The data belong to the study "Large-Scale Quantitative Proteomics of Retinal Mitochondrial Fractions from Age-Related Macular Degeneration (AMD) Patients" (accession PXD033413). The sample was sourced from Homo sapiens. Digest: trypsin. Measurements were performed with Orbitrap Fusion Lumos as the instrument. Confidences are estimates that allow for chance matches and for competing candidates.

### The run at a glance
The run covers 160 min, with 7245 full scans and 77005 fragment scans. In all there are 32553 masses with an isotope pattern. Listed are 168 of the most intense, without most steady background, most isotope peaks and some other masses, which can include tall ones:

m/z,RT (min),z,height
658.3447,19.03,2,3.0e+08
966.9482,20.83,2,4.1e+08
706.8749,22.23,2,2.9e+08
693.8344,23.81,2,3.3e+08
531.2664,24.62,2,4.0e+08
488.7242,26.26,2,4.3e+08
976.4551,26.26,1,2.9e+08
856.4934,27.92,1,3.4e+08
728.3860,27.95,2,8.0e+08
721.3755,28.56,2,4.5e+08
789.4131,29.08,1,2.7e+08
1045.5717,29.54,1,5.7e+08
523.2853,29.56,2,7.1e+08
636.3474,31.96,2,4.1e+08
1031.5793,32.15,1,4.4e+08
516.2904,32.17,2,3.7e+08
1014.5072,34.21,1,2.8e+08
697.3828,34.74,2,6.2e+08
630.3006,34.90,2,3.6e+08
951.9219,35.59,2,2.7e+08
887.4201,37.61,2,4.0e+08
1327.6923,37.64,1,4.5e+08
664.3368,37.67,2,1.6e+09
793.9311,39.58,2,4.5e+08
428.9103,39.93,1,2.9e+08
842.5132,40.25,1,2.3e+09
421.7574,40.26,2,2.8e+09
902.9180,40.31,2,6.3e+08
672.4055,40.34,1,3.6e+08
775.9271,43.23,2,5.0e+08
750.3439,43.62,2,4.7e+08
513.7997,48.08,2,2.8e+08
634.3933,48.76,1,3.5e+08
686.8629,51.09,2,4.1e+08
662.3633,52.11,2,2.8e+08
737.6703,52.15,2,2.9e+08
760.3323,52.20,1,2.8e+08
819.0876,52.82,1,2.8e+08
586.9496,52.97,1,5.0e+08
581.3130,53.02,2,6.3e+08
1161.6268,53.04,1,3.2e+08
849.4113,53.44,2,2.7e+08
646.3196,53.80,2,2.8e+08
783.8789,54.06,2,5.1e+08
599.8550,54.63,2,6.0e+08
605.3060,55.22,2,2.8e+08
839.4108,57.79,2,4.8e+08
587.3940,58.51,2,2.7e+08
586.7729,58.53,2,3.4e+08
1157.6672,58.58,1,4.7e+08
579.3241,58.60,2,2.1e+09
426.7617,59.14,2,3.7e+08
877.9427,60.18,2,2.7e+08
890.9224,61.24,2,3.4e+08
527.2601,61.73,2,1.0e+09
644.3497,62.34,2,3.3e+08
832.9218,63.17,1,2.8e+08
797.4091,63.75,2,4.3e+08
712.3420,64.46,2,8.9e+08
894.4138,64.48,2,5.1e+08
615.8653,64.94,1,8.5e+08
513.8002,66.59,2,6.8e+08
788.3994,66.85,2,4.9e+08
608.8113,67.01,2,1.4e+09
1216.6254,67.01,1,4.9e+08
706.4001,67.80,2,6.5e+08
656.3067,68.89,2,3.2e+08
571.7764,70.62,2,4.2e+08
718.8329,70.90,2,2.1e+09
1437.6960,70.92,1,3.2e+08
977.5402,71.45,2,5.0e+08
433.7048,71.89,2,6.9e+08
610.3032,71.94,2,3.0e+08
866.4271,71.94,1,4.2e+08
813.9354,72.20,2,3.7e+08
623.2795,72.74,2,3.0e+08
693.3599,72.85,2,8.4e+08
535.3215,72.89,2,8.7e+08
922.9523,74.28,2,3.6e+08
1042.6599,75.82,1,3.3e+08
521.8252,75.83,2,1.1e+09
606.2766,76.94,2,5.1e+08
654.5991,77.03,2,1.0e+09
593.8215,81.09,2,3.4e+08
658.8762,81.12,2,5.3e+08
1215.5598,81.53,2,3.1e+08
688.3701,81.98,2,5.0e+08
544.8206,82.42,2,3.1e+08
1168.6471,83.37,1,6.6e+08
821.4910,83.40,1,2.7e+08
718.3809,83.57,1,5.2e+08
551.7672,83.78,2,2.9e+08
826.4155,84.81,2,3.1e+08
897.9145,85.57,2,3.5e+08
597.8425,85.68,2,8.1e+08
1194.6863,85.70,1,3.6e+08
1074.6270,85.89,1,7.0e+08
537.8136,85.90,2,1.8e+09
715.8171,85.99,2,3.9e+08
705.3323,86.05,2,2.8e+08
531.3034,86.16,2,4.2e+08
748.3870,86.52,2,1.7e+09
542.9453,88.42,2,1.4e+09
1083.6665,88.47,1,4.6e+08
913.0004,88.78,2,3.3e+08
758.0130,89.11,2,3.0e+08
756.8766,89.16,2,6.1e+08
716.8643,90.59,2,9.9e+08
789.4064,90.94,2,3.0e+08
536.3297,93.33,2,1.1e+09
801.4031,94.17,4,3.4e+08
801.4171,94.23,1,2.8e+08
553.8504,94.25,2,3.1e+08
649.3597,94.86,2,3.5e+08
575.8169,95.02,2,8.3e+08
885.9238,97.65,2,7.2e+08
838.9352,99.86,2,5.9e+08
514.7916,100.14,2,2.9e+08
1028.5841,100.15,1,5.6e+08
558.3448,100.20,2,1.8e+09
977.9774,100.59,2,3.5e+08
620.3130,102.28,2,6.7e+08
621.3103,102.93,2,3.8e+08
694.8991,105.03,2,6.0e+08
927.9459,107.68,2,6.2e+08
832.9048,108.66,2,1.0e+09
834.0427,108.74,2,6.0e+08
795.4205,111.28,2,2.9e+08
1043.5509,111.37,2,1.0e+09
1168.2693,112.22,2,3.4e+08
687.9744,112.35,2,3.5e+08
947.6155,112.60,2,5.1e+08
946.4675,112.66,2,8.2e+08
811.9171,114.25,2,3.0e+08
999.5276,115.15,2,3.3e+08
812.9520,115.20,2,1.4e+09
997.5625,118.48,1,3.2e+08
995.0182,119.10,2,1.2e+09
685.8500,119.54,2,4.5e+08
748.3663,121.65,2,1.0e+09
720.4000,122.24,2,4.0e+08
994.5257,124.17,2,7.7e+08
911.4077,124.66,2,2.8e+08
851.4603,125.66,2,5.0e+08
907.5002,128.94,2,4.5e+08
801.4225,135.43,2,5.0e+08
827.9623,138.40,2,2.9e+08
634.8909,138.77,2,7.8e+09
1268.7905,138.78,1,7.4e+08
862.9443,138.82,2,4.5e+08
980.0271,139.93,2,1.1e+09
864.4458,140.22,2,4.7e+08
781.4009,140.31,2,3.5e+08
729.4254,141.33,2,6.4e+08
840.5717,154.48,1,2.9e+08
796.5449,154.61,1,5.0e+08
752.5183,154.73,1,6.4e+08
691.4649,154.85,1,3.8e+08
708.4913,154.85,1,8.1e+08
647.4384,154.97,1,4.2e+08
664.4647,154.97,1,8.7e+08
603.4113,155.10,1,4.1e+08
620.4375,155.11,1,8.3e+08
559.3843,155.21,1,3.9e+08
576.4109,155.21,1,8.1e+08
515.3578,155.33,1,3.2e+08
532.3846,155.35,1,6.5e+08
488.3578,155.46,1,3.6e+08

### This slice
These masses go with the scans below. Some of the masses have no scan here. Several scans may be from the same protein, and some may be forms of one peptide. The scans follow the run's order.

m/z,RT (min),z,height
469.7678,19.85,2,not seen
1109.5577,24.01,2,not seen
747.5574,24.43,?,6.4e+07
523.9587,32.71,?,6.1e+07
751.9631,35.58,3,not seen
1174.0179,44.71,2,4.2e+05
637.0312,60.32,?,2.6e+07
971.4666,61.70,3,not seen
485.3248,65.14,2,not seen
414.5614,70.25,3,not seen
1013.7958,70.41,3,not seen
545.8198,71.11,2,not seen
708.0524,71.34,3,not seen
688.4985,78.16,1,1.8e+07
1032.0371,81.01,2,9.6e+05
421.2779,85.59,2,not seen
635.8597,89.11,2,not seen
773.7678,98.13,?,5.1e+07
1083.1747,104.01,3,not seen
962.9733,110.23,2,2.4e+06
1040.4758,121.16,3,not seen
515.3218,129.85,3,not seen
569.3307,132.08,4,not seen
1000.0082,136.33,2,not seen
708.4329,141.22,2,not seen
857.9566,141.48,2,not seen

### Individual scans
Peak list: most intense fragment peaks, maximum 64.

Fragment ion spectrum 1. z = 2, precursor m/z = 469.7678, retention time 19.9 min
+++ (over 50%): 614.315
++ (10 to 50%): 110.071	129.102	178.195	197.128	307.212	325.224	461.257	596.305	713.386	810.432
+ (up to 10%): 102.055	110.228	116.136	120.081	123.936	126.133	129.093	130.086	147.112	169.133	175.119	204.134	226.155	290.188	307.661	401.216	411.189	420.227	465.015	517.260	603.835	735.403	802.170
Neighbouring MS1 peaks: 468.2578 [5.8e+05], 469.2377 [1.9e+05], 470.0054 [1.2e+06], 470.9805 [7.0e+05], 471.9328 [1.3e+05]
Suggested sequence: KPVPPSEGK 99%
From: Bcl-2-like protein 13 (BCL2L13, Q9BXK5)
Annotation:
102.055  immonium E
129.102  y1-H2O
130.086  y1-NH3
147.112  y1
169.133  internal PV-CO
197.128  internal PV
204.134  y2
226.155  b2
307.212  b3-H2O
307.661  y6^2+
325.224  b3
411.189  internal PPSE
461.257  prec-NH3^2+
517.260  y5
596.305  y6-H2O
614.315  y6
713.386  y7
735.403  b7
810.432  y8

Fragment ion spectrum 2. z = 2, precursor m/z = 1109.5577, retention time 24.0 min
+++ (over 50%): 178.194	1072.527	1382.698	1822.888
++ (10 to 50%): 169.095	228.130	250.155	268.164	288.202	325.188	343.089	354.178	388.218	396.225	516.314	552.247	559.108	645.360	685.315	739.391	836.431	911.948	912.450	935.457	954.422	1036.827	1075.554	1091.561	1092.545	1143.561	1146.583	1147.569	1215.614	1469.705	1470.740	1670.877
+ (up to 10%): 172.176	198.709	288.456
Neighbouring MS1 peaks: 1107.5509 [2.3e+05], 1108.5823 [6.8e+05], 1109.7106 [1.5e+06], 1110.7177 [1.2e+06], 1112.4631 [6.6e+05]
Suggested sequence: APVQPQQSPAAAPGGTDEKPSGK 90%
From: 26S proteasome non-ATPase regulatory subunit 2 (PSMD2, Q13200)
Annotation:
169.095  b2
250.155  b3-H2O
268.164  b3
325.188  internal PVQ
354.178  internal QPQ
388.218  y4
396.225  b4
516.314  y5
645.360  y6
836.431  b8
911.948  y19^2+
912.450  y19^2+ iso1
1072.527  y11
1075.554  b11
1143.561  y12
1146.583  b12
1382.698  y15
1469.705  y16
1822.888  y19

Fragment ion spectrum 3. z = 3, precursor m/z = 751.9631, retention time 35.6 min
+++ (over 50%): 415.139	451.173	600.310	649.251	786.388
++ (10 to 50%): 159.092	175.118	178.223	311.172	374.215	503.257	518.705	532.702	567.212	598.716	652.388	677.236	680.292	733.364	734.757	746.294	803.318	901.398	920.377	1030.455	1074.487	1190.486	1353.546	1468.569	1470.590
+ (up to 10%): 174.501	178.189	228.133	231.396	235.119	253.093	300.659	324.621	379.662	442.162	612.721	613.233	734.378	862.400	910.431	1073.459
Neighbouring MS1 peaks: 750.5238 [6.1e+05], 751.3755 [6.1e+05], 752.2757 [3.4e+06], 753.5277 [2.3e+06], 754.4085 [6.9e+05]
Suggested sequence: C(pyrocam)RDPHHDYC(cam)EDWPEAQR 70%
From: ER membrane protein complex subunit 8 (EMC8, O43402), if the peptide is right
Annotation:
159.092  immonium W
175.118  y1
235.119  internal PH
253.093  internal HD
300.659  y5^2+
374.215  y3
415.139  b3
442.162  b7-H2O^2+
451.173  b7^2+
503.257  y4
532.702  b8^2+
600.310  y5
612.721  b9^2+
649.251  b5
677.236  b10^2+
734.757  b11^2+
746.294  prec-NH3^3+
786.388  y6
803.318  y12^2+
920.377  y14^2+
1030.455  y8
1190.486  y9
1353.546  y10
1468.569  y11

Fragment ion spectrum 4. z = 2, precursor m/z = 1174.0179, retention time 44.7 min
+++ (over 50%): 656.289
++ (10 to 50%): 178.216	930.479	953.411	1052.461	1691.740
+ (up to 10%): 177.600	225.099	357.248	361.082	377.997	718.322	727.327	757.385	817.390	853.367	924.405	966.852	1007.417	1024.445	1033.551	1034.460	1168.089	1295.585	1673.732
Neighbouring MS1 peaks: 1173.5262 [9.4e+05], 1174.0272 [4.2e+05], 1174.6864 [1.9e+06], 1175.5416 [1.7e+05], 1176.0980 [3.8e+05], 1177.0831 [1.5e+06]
Suggested sequence: SHVEDGDIAGAPASSPEAPPAEQD 90%
From: Ribosome-binding protein 1 (RRBP1, Q9P2E9)
Annotation:
225.099  b2
656.289  y6
727.327  y7
853.367  b8
924.405  b9
953.411  y9
1034.460  b11-H2O
1052.461  b11
1295.585  y13
1673.732  b18-H2O
1691.740  b18

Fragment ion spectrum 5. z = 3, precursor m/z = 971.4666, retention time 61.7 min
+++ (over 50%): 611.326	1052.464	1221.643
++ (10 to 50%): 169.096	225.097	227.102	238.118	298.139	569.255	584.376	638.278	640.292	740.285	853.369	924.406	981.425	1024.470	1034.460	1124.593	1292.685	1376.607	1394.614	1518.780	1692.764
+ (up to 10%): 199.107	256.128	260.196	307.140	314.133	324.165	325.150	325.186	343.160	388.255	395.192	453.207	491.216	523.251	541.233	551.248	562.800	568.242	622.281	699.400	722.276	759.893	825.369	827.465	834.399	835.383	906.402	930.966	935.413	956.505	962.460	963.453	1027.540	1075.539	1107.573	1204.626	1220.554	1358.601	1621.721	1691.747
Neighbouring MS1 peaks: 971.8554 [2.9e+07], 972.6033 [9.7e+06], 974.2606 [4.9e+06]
Relative to scan 4, this peptide measures about 565.36 Da heavier. Recurring here: that scan's b2, b8, b9, b11 and b18. Shifted by that mass: that scan's y6 to 1221.643 (y11 here), y7 to 1292.685 (y12 here), y9 to 1518.780 (y14 here).
Suggested sequence: SHVEDGDIAGAPASSPEAPPAEQDPVQLK 99%
From: Ribosome-binding protein 1 (RRBP1, Q9P2E9)
Annotation:
169.096  internal AP
199.107  internal PE-CO
225.097  b2
227.102  internal PE
238.118  internal PAS-H2O
256.128  internal PAS
260.196  y2
298.139  internal PEA
314.133  internal SPE
324.165  b3
325.186  internal PVQ
343.160  internal PASS
388.255  y3
395.192  internal PEAP
453.207  b4
491.216  b10^2+
523.251  internal PPAEQ
562.800  y10^2+
568.242  b5
569.255  internal PASSPE
584.376  y5
611.326  y11^2+
638.278  internal PPAEQD
699.400  y6
722.276  b7-H2O
740.285  b7
759.893  y14^2+
825.369  a8
827.465  y7
853.369  b8
906.402  b9-H2O
924.406  b9
930.966  y18^2+
956.505  y8
981.425  b10
1024.470  a11
1027.540  y9
1034.460  b11-H2O
1052.464  b11
1107.573  y10-NH3
1124.593  y10
1204.626  y11-NH3
1220.554  b13
1221.643  y11
1292.685  y12
1376.607  b15-H2O
1394.614  b15
1518.780  y14
1691.747  b18
1692.764  b18 iso1

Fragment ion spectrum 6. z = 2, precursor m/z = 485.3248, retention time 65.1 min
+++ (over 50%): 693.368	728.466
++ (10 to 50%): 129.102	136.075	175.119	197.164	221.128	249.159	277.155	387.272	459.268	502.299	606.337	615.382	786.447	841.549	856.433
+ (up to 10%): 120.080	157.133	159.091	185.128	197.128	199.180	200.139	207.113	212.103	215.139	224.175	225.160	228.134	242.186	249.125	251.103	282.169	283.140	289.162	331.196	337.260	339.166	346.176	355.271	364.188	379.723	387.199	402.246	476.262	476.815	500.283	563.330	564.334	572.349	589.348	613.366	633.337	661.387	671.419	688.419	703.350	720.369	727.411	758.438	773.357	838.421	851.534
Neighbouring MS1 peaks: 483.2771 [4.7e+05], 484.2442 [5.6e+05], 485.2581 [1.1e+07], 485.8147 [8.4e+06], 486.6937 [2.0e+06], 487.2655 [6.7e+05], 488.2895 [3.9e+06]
Suggested sequence: KLIIDVIR 99%
From: Ras GTPase-activating-like protein IQGAP2 (IQGAP2, Q13576)
Annotation:
175.119  y1
224.175  b2-H2O
225.160  b2-NH3
242.186  b2
337.260  b3-H2O
355.271  b3
387.272  y3
476.815  prec-NH3^2+
502.299  y4
615.382  y5
728.466  y6
841.549  y7
Likely co-fragmented peptide: IYSFGLGGR, charge 2, m/z 485.26; its peaks: b2 277.155, y3 289.162, b3 364.188, y4 402.246, y5 459.268, y6 606.337, y7 693.368, y8 856.433

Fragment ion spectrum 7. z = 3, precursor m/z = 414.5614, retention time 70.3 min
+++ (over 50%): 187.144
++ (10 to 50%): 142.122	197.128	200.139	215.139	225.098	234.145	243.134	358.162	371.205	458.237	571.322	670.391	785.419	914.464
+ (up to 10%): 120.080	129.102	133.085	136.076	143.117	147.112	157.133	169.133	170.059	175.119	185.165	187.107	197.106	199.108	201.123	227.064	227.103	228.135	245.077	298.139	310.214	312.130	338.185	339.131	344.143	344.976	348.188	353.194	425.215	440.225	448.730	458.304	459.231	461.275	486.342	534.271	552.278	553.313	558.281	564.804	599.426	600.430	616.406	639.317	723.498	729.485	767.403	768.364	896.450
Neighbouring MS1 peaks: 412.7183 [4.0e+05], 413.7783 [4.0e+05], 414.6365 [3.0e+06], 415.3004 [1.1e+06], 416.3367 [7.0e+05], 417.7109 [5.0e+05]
Suggested sequence: ITLEDVISHSK 99%
From: Ras GTPase-activating-like protein IQGAP2 (IQGAP2, Q13576)
Annotation:
129.102  y1-H2O
147.112  y1
187.144  a2
197.106  internal SH-CO
197.128  b2-H2O
201.123  internal IS
215.139  b2
225.098  internal SH
234.145  y2
243.134  internal LE
245.077  internal ED
310.214  b3-H2O
312.130  internal SHS
338.185  internal ISH
353.194  y3-H2O
358.162  internal LED
371.205  y3
425.215  internal ISHS
440.225  y4-H2O
448.730  y8-H2O^2+
458.237  y4
553.313  y5-H2O
564.804  y10^2+
571.322  y5
670.391  y6
767.403  y7-H2O
785.419  y7
896.450  y8-H2O
914.464  y8

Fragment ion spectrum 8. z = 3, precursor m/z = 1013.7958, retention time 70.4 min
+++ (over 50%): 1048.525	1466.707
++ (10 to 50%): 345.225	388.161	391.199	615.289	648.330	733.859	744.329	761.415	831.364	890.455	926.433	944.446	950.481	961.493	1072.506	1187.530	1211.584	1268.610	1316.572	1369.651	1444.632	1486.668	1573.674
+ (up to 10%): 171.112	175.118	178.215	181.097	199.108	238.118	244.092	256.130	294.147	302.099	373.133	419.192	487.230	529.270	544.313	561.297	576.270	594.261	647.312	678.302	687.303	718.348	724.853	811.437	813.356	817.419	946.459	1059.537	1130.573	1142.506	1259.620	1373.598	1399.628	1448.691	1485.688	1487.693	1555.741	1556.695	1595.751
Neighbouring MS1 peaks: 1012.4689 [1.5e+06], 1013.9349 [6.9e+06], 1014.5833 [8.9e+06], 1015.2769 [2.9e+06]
Suggested sequence: GPFGGPSRQGC(cam)QPLEC(cam)ARC(cam)WTEYGIR 30%
Annotation:
175.118  y1
345.225  y3
615.289  b12^2+
647.312  y10-H2O^2+
1142.506  y18^2+

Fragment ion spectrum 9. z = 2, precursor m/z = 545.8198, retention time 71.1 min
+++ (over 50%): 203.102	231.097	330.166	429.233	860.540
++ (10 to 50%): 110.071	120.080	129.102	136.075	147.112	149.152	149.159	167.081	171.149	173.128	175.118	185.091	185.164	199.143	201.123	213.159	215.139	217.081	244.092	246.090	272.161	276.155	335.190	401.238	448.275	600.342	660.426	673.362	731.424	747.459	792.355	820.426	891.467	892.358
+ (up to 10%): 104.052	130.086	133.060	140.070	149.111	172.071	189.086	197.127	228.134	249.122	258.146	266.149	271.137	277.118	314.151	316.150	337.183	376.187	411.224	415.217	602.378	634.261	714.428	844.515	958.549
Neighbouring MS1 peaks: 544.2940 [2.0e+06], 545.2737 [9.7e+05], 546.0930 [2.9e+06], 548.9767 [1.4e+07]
Suggested sequence: TEISLVLTSK 99%
From: Ras GTPase-activating-like protein IQGAP2 (IQGAP2, Q13576)
Annotation:
129.102  y1-H2O
130.086  y1-NH3
147.112  y1
203.102  a2
231.097  b2
330.166  internal EIS
335.190  y3
401.238  internal VLTS
448.275  y4
660.426  y6
747.459  y7
860.540  y8

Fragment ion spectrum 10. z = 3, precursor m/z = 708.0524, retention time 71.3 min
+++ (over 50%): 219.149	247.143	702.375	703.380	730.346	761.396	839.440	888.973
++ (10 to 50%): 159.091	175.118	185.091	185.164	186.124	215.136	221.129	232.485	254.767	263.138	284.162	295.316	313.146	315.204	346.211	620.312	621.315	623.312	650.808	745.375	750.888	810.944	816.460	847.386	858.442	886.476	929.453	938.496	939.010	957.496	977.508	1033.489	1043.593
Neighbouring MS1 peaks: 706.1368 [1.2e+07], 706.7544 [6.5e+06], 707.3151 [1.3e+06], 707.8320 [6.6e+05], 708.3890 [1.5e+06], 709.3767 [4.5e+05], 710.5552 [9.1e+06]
Suggested sequence: VFVVGVGMTKFVKPGAENSR 90%
From: Sterol carrier protein 2 (SCP2, P22307)
Annotation:
175.118  y1
219.149  a2
247.143  b2
346.211  b3
702.375  prec-NH3^3+
730.346  y7
761.396  y14^2+
839.440  y16^2+
858.442  y8
888.973  y17^2+
938.496  y18^2+
957.496  y9

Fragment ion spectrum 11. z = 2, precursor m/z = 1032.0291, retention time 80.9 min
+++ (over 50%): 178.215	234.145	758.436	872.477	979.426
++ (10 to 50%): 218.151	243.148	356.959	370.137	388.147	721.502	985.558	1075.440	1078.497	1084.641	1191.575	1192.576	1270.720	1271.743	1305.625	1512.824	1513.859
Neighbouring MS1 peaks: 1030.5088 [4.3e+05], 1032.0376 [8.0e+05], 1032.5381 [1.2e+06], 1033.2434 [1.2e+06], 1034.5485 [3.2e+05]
Suggested sequence: GDNTYGGKWVINPSGGLISK 90%
From: Sterol carrier protein 2 (SCP2, P22307)
Annotation:
234.145  y2
370.137  b4-H2O
388.147  b4
758.436  y8
872.477  y9
979.426  b9
985.558  y10
1078.497  b10
1084.641  y11
1191.575  b11
1192.576  b11 iso1
1270.720  y12
1305.625  b12
1512.824  y15

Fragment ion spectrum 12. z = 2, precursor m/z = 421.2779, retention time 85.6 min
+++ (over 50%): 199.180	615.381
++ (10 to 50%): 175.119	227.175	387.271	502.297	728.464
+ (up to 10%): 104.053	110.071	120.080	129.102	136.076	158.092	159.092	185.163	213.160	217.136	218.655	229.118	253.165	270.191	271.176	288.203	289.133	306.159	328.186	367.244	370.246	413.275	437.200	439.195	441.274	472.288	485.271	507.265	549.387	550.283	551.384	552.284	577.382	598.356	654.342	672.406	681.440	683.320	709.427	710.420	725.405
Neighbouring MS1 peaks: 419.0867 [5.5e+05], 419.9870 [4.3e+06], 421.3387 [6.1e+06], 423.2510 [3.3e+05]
Relative to scan 6, this peptide measures about 128.09 Da lighter. Shared peaks include scan 6's y1, y3, y4, y5 and y6. Shifted by that mass: scan 6's b3 to 227.175 (b2 here).
Suggested sequence: LIIDVIR 99%
From: Ras GTPase-activating-like protein IQGAP2 (IQGAP2, Q13576)
Annotation:
158.092  y1-NH3
175.119  y1
185.163  internal VI-CO
199.180  a2
213.160  internal VI
227.175  b2
229.118  internal ID
271.176  y2-NH3
288.203  y2
328.186  internal IDV
370.246  y3-NH3
387.271  y3
485.271  y4-NH3
502.297  y4
598.356  y5-NH3
615.381  y5
728.464  y6
Likely co-fragmented peptide: LRPPIMIMMR, charge 3, m/z 419.90; its peaks: b2 270.191, y2 306.159, b3 367.244, y3 437.200, y4 550.283, b5 577.382

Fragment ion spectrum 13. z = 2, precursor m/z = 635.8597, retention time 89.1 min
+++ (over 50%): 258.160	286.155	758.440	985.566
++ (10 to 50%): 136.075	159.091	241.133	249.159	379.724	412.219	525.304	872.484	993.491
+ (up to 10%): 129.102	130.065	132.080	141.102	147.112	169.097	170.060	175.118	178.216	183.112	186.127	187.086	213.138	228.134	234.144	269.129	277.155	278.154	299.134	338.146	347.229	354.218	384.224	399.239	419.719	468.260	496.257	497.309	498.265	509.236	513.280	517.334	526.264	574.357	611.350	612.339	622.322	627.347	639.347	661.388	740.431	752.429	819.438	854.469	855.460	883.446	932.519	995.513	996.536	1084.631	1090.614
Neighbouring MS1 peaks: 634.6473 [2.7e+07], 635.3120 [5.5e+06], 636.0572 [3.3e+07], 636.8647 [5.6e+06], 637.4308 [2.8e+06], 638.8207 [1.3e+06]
Relative to scan 11, this peptide measures about 792.34 Da lighter. The peaks in common include that scan's y2, y8, y9, y10 and y11. Shifted by that mass: scan 11's b10 to 286.155 (b2 here), b11 to 399.239 (b3 here), b12 to 513.280 (b4 here).
Suggested sequence: WVINPSGGLISK 99%
From: Sterol carrier protein 2 (SCP2, P22307)
Annotation:
129.102  y1-H2O
147.112  y1
159.091  immonium W
228.134  internal IN
234.144  y2
258.160  a2
286.155  b2
299.134  internal NPS
347.229  y3
379.724  y8^2+
399.239  b3
412.219  internal INPS
496.257  b4-NH3
513.280  b4
517.334  y5
525.304  internal PSGGLI
574.357  y6
627.347  prec-NH3^2+
661.388  y7
740.431  y8-H2O
758.440  y8
854.469  y9-H2O
855.460  y9-NH3
872.484  y9
985.566  y10
1084.631  y11

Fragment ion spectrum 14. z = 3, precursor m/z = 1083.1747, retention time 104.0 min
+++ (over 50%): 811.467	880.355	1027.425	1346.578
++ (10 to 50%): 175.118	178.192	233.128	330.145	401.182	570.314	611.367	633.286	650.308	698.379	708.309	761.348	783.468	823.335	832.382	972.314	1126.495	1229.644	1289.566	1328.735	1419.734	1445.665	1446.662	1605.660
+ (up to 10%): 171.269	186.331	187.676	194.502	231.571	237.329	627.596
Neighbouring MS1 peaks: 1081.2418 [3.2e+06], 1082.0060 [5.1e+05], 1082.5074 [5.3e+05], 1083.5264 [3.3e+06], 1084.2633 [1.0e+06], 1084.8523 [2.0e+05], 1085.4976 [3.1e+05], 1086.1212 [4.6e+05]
Suggested sequence: KALADAQIPYSAVDQAC(cam)VGYVFGDSTC(cam)GQR 99%
From: Sterol carrier protein 2 (SCP2, P22307)
Annotation:
175.118  y1
633.286  internal PYSAVD
698.379  b7
708.309  y6
783.468  a8
811.467  b8
823.335  y7
880.355  y8
1027.425  y9
1126.495  y10
1229.644  b12
1289.566  y11
1346.578  y12
1605.660  y14

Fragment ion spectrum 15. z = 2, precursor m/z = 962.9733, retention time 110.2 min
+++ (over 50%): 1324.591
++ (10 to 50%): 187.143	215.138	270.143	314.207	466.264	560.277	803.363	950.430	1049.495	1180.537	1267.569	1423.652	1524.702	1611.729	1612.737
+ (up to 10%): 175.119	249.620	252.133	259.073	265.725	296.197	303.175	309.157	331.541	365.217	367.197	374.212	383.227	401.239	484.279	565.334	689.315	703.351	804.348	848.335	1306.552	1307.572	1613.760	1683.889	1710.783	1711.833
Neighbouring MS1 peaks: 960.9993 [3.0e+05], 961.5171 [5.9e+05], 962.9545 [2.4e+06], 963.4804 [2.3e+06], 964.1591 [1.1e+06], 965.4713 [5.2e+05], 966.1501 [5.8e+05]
Suggested sequence: TLVSTVGSMVFNEGEAQR 99%
From: Ribosome-binding protein 1 (RRBP1, Q9P2E9)
Annotation:
175.119  y1
187.143  a2
215.138  b2
296.197  b3-H2O
303.175  y2
314.207  b3
374.212  y3
383.227  b4-H2O
401.239  b4
484.279  b5-H2O
560.277  y5
689.315  y6
803.363  y7
950.430  y8
1049.495  y9
1180.537  y10
1267.569  y11
1307.572  y12-NH3
1324.591  y12
1423.652  y13
1524.702  y14
1611.729  y15
1612.737  y15 iso1
1710.783  y16

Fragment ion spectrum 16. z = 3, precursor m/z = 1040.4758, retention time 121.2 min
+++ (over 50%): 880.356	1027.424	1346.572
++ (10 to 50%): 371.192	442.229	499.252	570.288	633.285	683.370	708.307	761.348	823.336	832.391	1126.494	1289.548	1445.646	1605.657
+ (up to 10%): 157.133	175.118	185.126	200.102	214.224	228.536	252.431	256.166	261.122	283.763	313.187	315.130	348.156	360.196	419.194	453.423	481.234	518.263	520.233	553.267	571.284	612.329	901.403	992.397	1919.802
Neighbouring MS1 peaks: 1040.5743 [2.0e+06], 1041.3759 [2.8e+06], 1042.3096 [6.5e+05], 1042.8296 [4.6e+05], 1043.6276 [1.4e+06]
Compared with scan 14, this peptide measures about 128.10 Da lighter. The peaks in common include that scan's y6, y7, y8, y9, y10, y11, y12 and y14. Shifted by that mass: that scan's b7 to 570.288 (b6 here), b8 to 683.370 (b7 here).
Suggested sequence: ALADAQIPYSAVDQAC(cam)VGYVFGDSTC(cam)GQR 99%
From: Sterol carrier protein 2 (SCP2, P22307)
Annotation:
157.133  a2
175.118  y1
185.126  b2
200.102  internal AQ
256.166  b3
261.122  internal PY
313.187  internal AQI
315.130  internal DAQ
348.156  internal PYS
360.196  y3
371.192  b4
419.194  internal PYSA
442.229  b5
518.263  internal PYSAV
520.233  y4
553.267  b6-NH3
570.288  b6
633.285  internal PYSAVD
683.370  b7
708.307  y6
823.336  y7
880.356  y8
1027.424  y9
1126.494  y10
1289.548  y11
1346.572  y12
1445.646  y13
1605.657  y14
1919.802  y17

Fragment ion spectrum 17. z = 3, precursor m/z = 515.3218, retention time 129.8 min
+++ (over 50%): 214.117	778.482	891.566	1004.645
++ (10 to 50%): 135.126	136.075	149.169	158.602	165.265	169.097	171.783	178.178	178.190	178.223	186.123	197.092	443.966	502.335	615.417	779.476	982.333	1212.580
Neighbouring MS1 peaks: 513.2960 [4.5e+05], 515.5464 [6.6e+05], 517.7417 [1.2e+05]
Suggested sequence: VNVNLLIYLLNKK 99%
From: Ras GTPase-activating-like protein IQGAP2 (IQGAP2, Q13576)
Annotation:
136.075  immonium Y
186.123  a2
197.092  b2-NH3
214.117  b2
502.335  y4
615.417  y5
778.482  y6
891.566  y7
1004.645  y8

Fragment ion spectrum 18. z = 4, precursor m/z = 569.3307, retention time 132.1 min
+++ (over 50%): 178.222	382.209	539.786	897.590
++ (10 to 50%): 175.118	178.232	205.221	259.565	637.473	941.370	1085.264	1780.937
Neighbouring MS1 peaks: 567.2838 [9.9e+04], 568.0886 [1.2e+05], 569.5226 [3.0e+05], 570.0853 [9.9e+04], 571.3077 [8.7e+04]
Suggested sequence: NRELIHISDWLPTLVKLAR 60%
From: Arylsulfatase B (ARSB, P15848), if the peptide is right
Annotation:
175.118  y1
382.209  b6^2+
539.786  b9^2+
897.590  y8

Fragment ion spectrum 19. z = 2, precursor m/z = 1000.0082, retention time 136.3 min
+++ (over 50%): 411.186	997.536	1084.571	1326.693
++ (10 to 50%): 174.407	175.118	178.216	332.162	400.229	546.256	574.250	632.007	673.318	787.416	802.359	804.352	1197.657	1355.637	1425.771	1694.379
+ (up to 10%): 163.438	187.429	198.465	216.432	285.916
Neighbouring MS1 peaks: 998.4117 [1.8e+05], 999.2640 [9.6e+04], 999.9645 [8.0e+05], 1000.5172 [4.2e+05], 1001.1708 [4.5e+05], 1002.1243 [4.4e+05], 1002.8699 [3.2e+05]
Suggested sequence: (pyro)-QALDYVELSPLTQASPQR 99%
From: TRIO and F-actin-binding protein (TRIOBP, Q9H2D6)
Annotation:
175.118  y1
400.229  y3
411.186  b4
546.256  a5
574.250  b5
673.318  b6
802.359  b7
997.536  y9
1084.571  y10
1197.657  y11
1326.693  y12
1425.771  y13

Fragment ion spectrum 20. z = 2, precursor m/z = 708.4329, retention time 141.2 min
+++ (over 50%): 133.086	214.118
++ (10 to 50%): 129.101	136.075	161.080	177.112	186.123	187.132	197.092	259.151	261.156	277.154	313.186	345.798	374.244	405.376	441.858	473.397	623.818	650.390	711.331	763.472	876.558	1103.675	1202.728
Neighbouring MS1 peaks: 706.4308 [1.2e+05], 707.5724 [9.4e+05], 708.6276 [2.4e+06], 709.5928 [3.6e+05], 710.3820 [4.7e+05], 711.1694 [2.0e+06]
Against scan 17, the neutral mass is about 128.09 Da lighter. Shared peaks include that scan's b2. Moved by the same mass: scan 17's y4 to 374.244 (y3 here), y6 to 650.390 (y5 here), y7 to 763.472 (y6 here), y8 to 876.558 (y7 here).
Suggested sequence: VNVNLLIYLLNK 99%
From: Ras GTPase-activating-like protein IQGAP2 (IQGAP2, Q13576)
Annotation:
129.101  y1-H2O
136.075  immonium Y
186.123  a2
197.092  b2-NH3
214.118  b2
261.156  y2
277.154  internal IY
313.186  b3
374.244  y3
650.390  y5
763.472  y6
876.558  y7
1103.675  y9
1202.728  y10

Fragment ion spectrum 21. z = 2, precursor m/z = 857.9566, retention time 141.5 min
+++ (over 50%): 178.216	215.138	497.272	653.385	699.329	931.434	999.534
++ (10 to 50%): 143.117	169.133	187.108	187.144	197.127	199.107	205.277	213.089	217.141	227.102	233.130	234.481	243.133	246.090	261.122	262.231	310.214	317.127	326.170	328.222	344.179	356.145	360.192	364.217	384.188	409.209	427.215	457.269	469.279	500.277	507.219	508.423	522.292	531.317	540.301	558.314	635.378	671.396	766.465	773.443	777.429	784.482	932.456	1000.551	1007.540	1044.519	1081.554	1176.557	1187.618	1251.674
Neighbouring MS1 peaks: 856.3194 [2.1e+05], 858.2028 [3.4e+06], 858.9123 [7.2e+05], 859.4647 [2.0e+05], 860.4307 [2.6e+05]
Suggested sequence: TLETLLLPTANISDVD 90%
From: Ras GTPase-activating-like protein IQGAP2 (IQGAP2, Q13576)
Annotation:
187.144  a2
197.127  b2-H2O
215.138  b2
310.214  internal TLL-H2O
326.170  b3-H2O
328.222  internal TLL
344.179  b3
384.188  internal PTAN
427.215  b4-H2O
497.272  internal PTANI
540.301  b5-H2O
558.314  b5
653.385  b6-H2O
671.396  b6
766.465  b7-H2O
784.482  b7
931.434  y9
1044.519  y10

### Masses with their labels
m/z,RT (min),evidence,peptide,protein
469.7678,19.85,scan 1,KPVPPSEGK,BCL2L13
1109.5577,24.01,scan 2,APVQPQQSPAAAPGGTDEKPSGK,PSMD2
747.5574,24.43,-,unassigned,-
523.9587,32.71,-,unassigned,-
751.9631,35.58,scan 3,C(pyrocam)RDPHHDYC(cam)EDWPEAQR (uncertain),"EMC8, if the peptide is right"
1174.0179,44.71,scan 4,SHVEDGDIAGAPASSPEAPPAEQD,RRBP1
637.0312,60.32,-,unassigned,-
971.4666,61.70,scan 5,SHVEDGDIAGAPASSPEAPPAEQDPVQLK,RRBP1
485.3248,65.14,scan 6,KLIIDVIR,IQGAP2
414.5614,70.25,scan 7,ITLEDVISHSK,IQGAP2
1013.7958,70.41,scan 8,GPFGGPSRQGC(cam)QPLEC(cam)ARC(cam)WTEYGIR (only a guess),-
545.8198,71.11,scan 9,TEISLVLTSK,IQGAP2
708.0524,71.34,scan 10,VFVVGVGMTKFVKPGAENSR,SCP2
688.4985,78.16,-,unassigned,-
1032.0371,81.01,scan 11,GDNTYGGKWVINPSGGLISK,SCP2
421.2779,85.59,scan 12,LIIDVIR,IQGAP2
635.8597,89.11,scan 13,WVINPSGGLISK,SCP2
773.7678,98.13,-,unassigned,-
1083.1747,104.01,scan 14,KALADAQIPYSAVDQAC(cam)VGYVFGDSTC(cam)GQR,SCP2
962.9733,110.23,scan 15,TLVSTVGSMVFNEGEAQR,RRBP1
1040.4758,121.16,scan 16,ALADAQIPYSAVDQAC(cam)VGYVFGDSTC(cam)GQR,SCP2
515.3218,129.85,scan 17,VNVNLLIYLLNKK,IQGAP2
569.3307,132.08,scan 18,NRELIHISDWLPTLVKLAR (uncertain),"ARSB, if the peptide is right"
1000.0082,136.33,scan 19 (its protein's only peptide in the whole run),(pyro)-QALDYVELSPLTQASPQR,TRIOBP (rests on one peptide)
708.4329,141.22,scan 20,VNVNLLIYLLNK,IQGAP2
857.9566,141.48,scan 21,TLETLLLPTANISDVD,IQGAP2

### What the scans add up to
- Scans 4, 5 and 15: 3 peptides of Ribosome-binding protein 1 (RRBP1, Q9P2E9). These scans cover residues 652-669 and 1263-1291 of its 1410 residues.
- Scans 6, 7, 9, 12, 17, 20 and 21: 7 peptides of Ras GTPase-activating-like protein IQGAP2 (IQGAP2, Q13576). These scans cover residues 472-487, 840-850, 1276-1285, 1305-1312 and 1559-1571 of its 1575 residues.
- Scans 10, 11, 13, 14 and 16: 5 peptides of Sterol carrier protein 2 (SCP2, P22307). These scans cover residues 14-33, 45-74 and 334-353 of its 547 residues.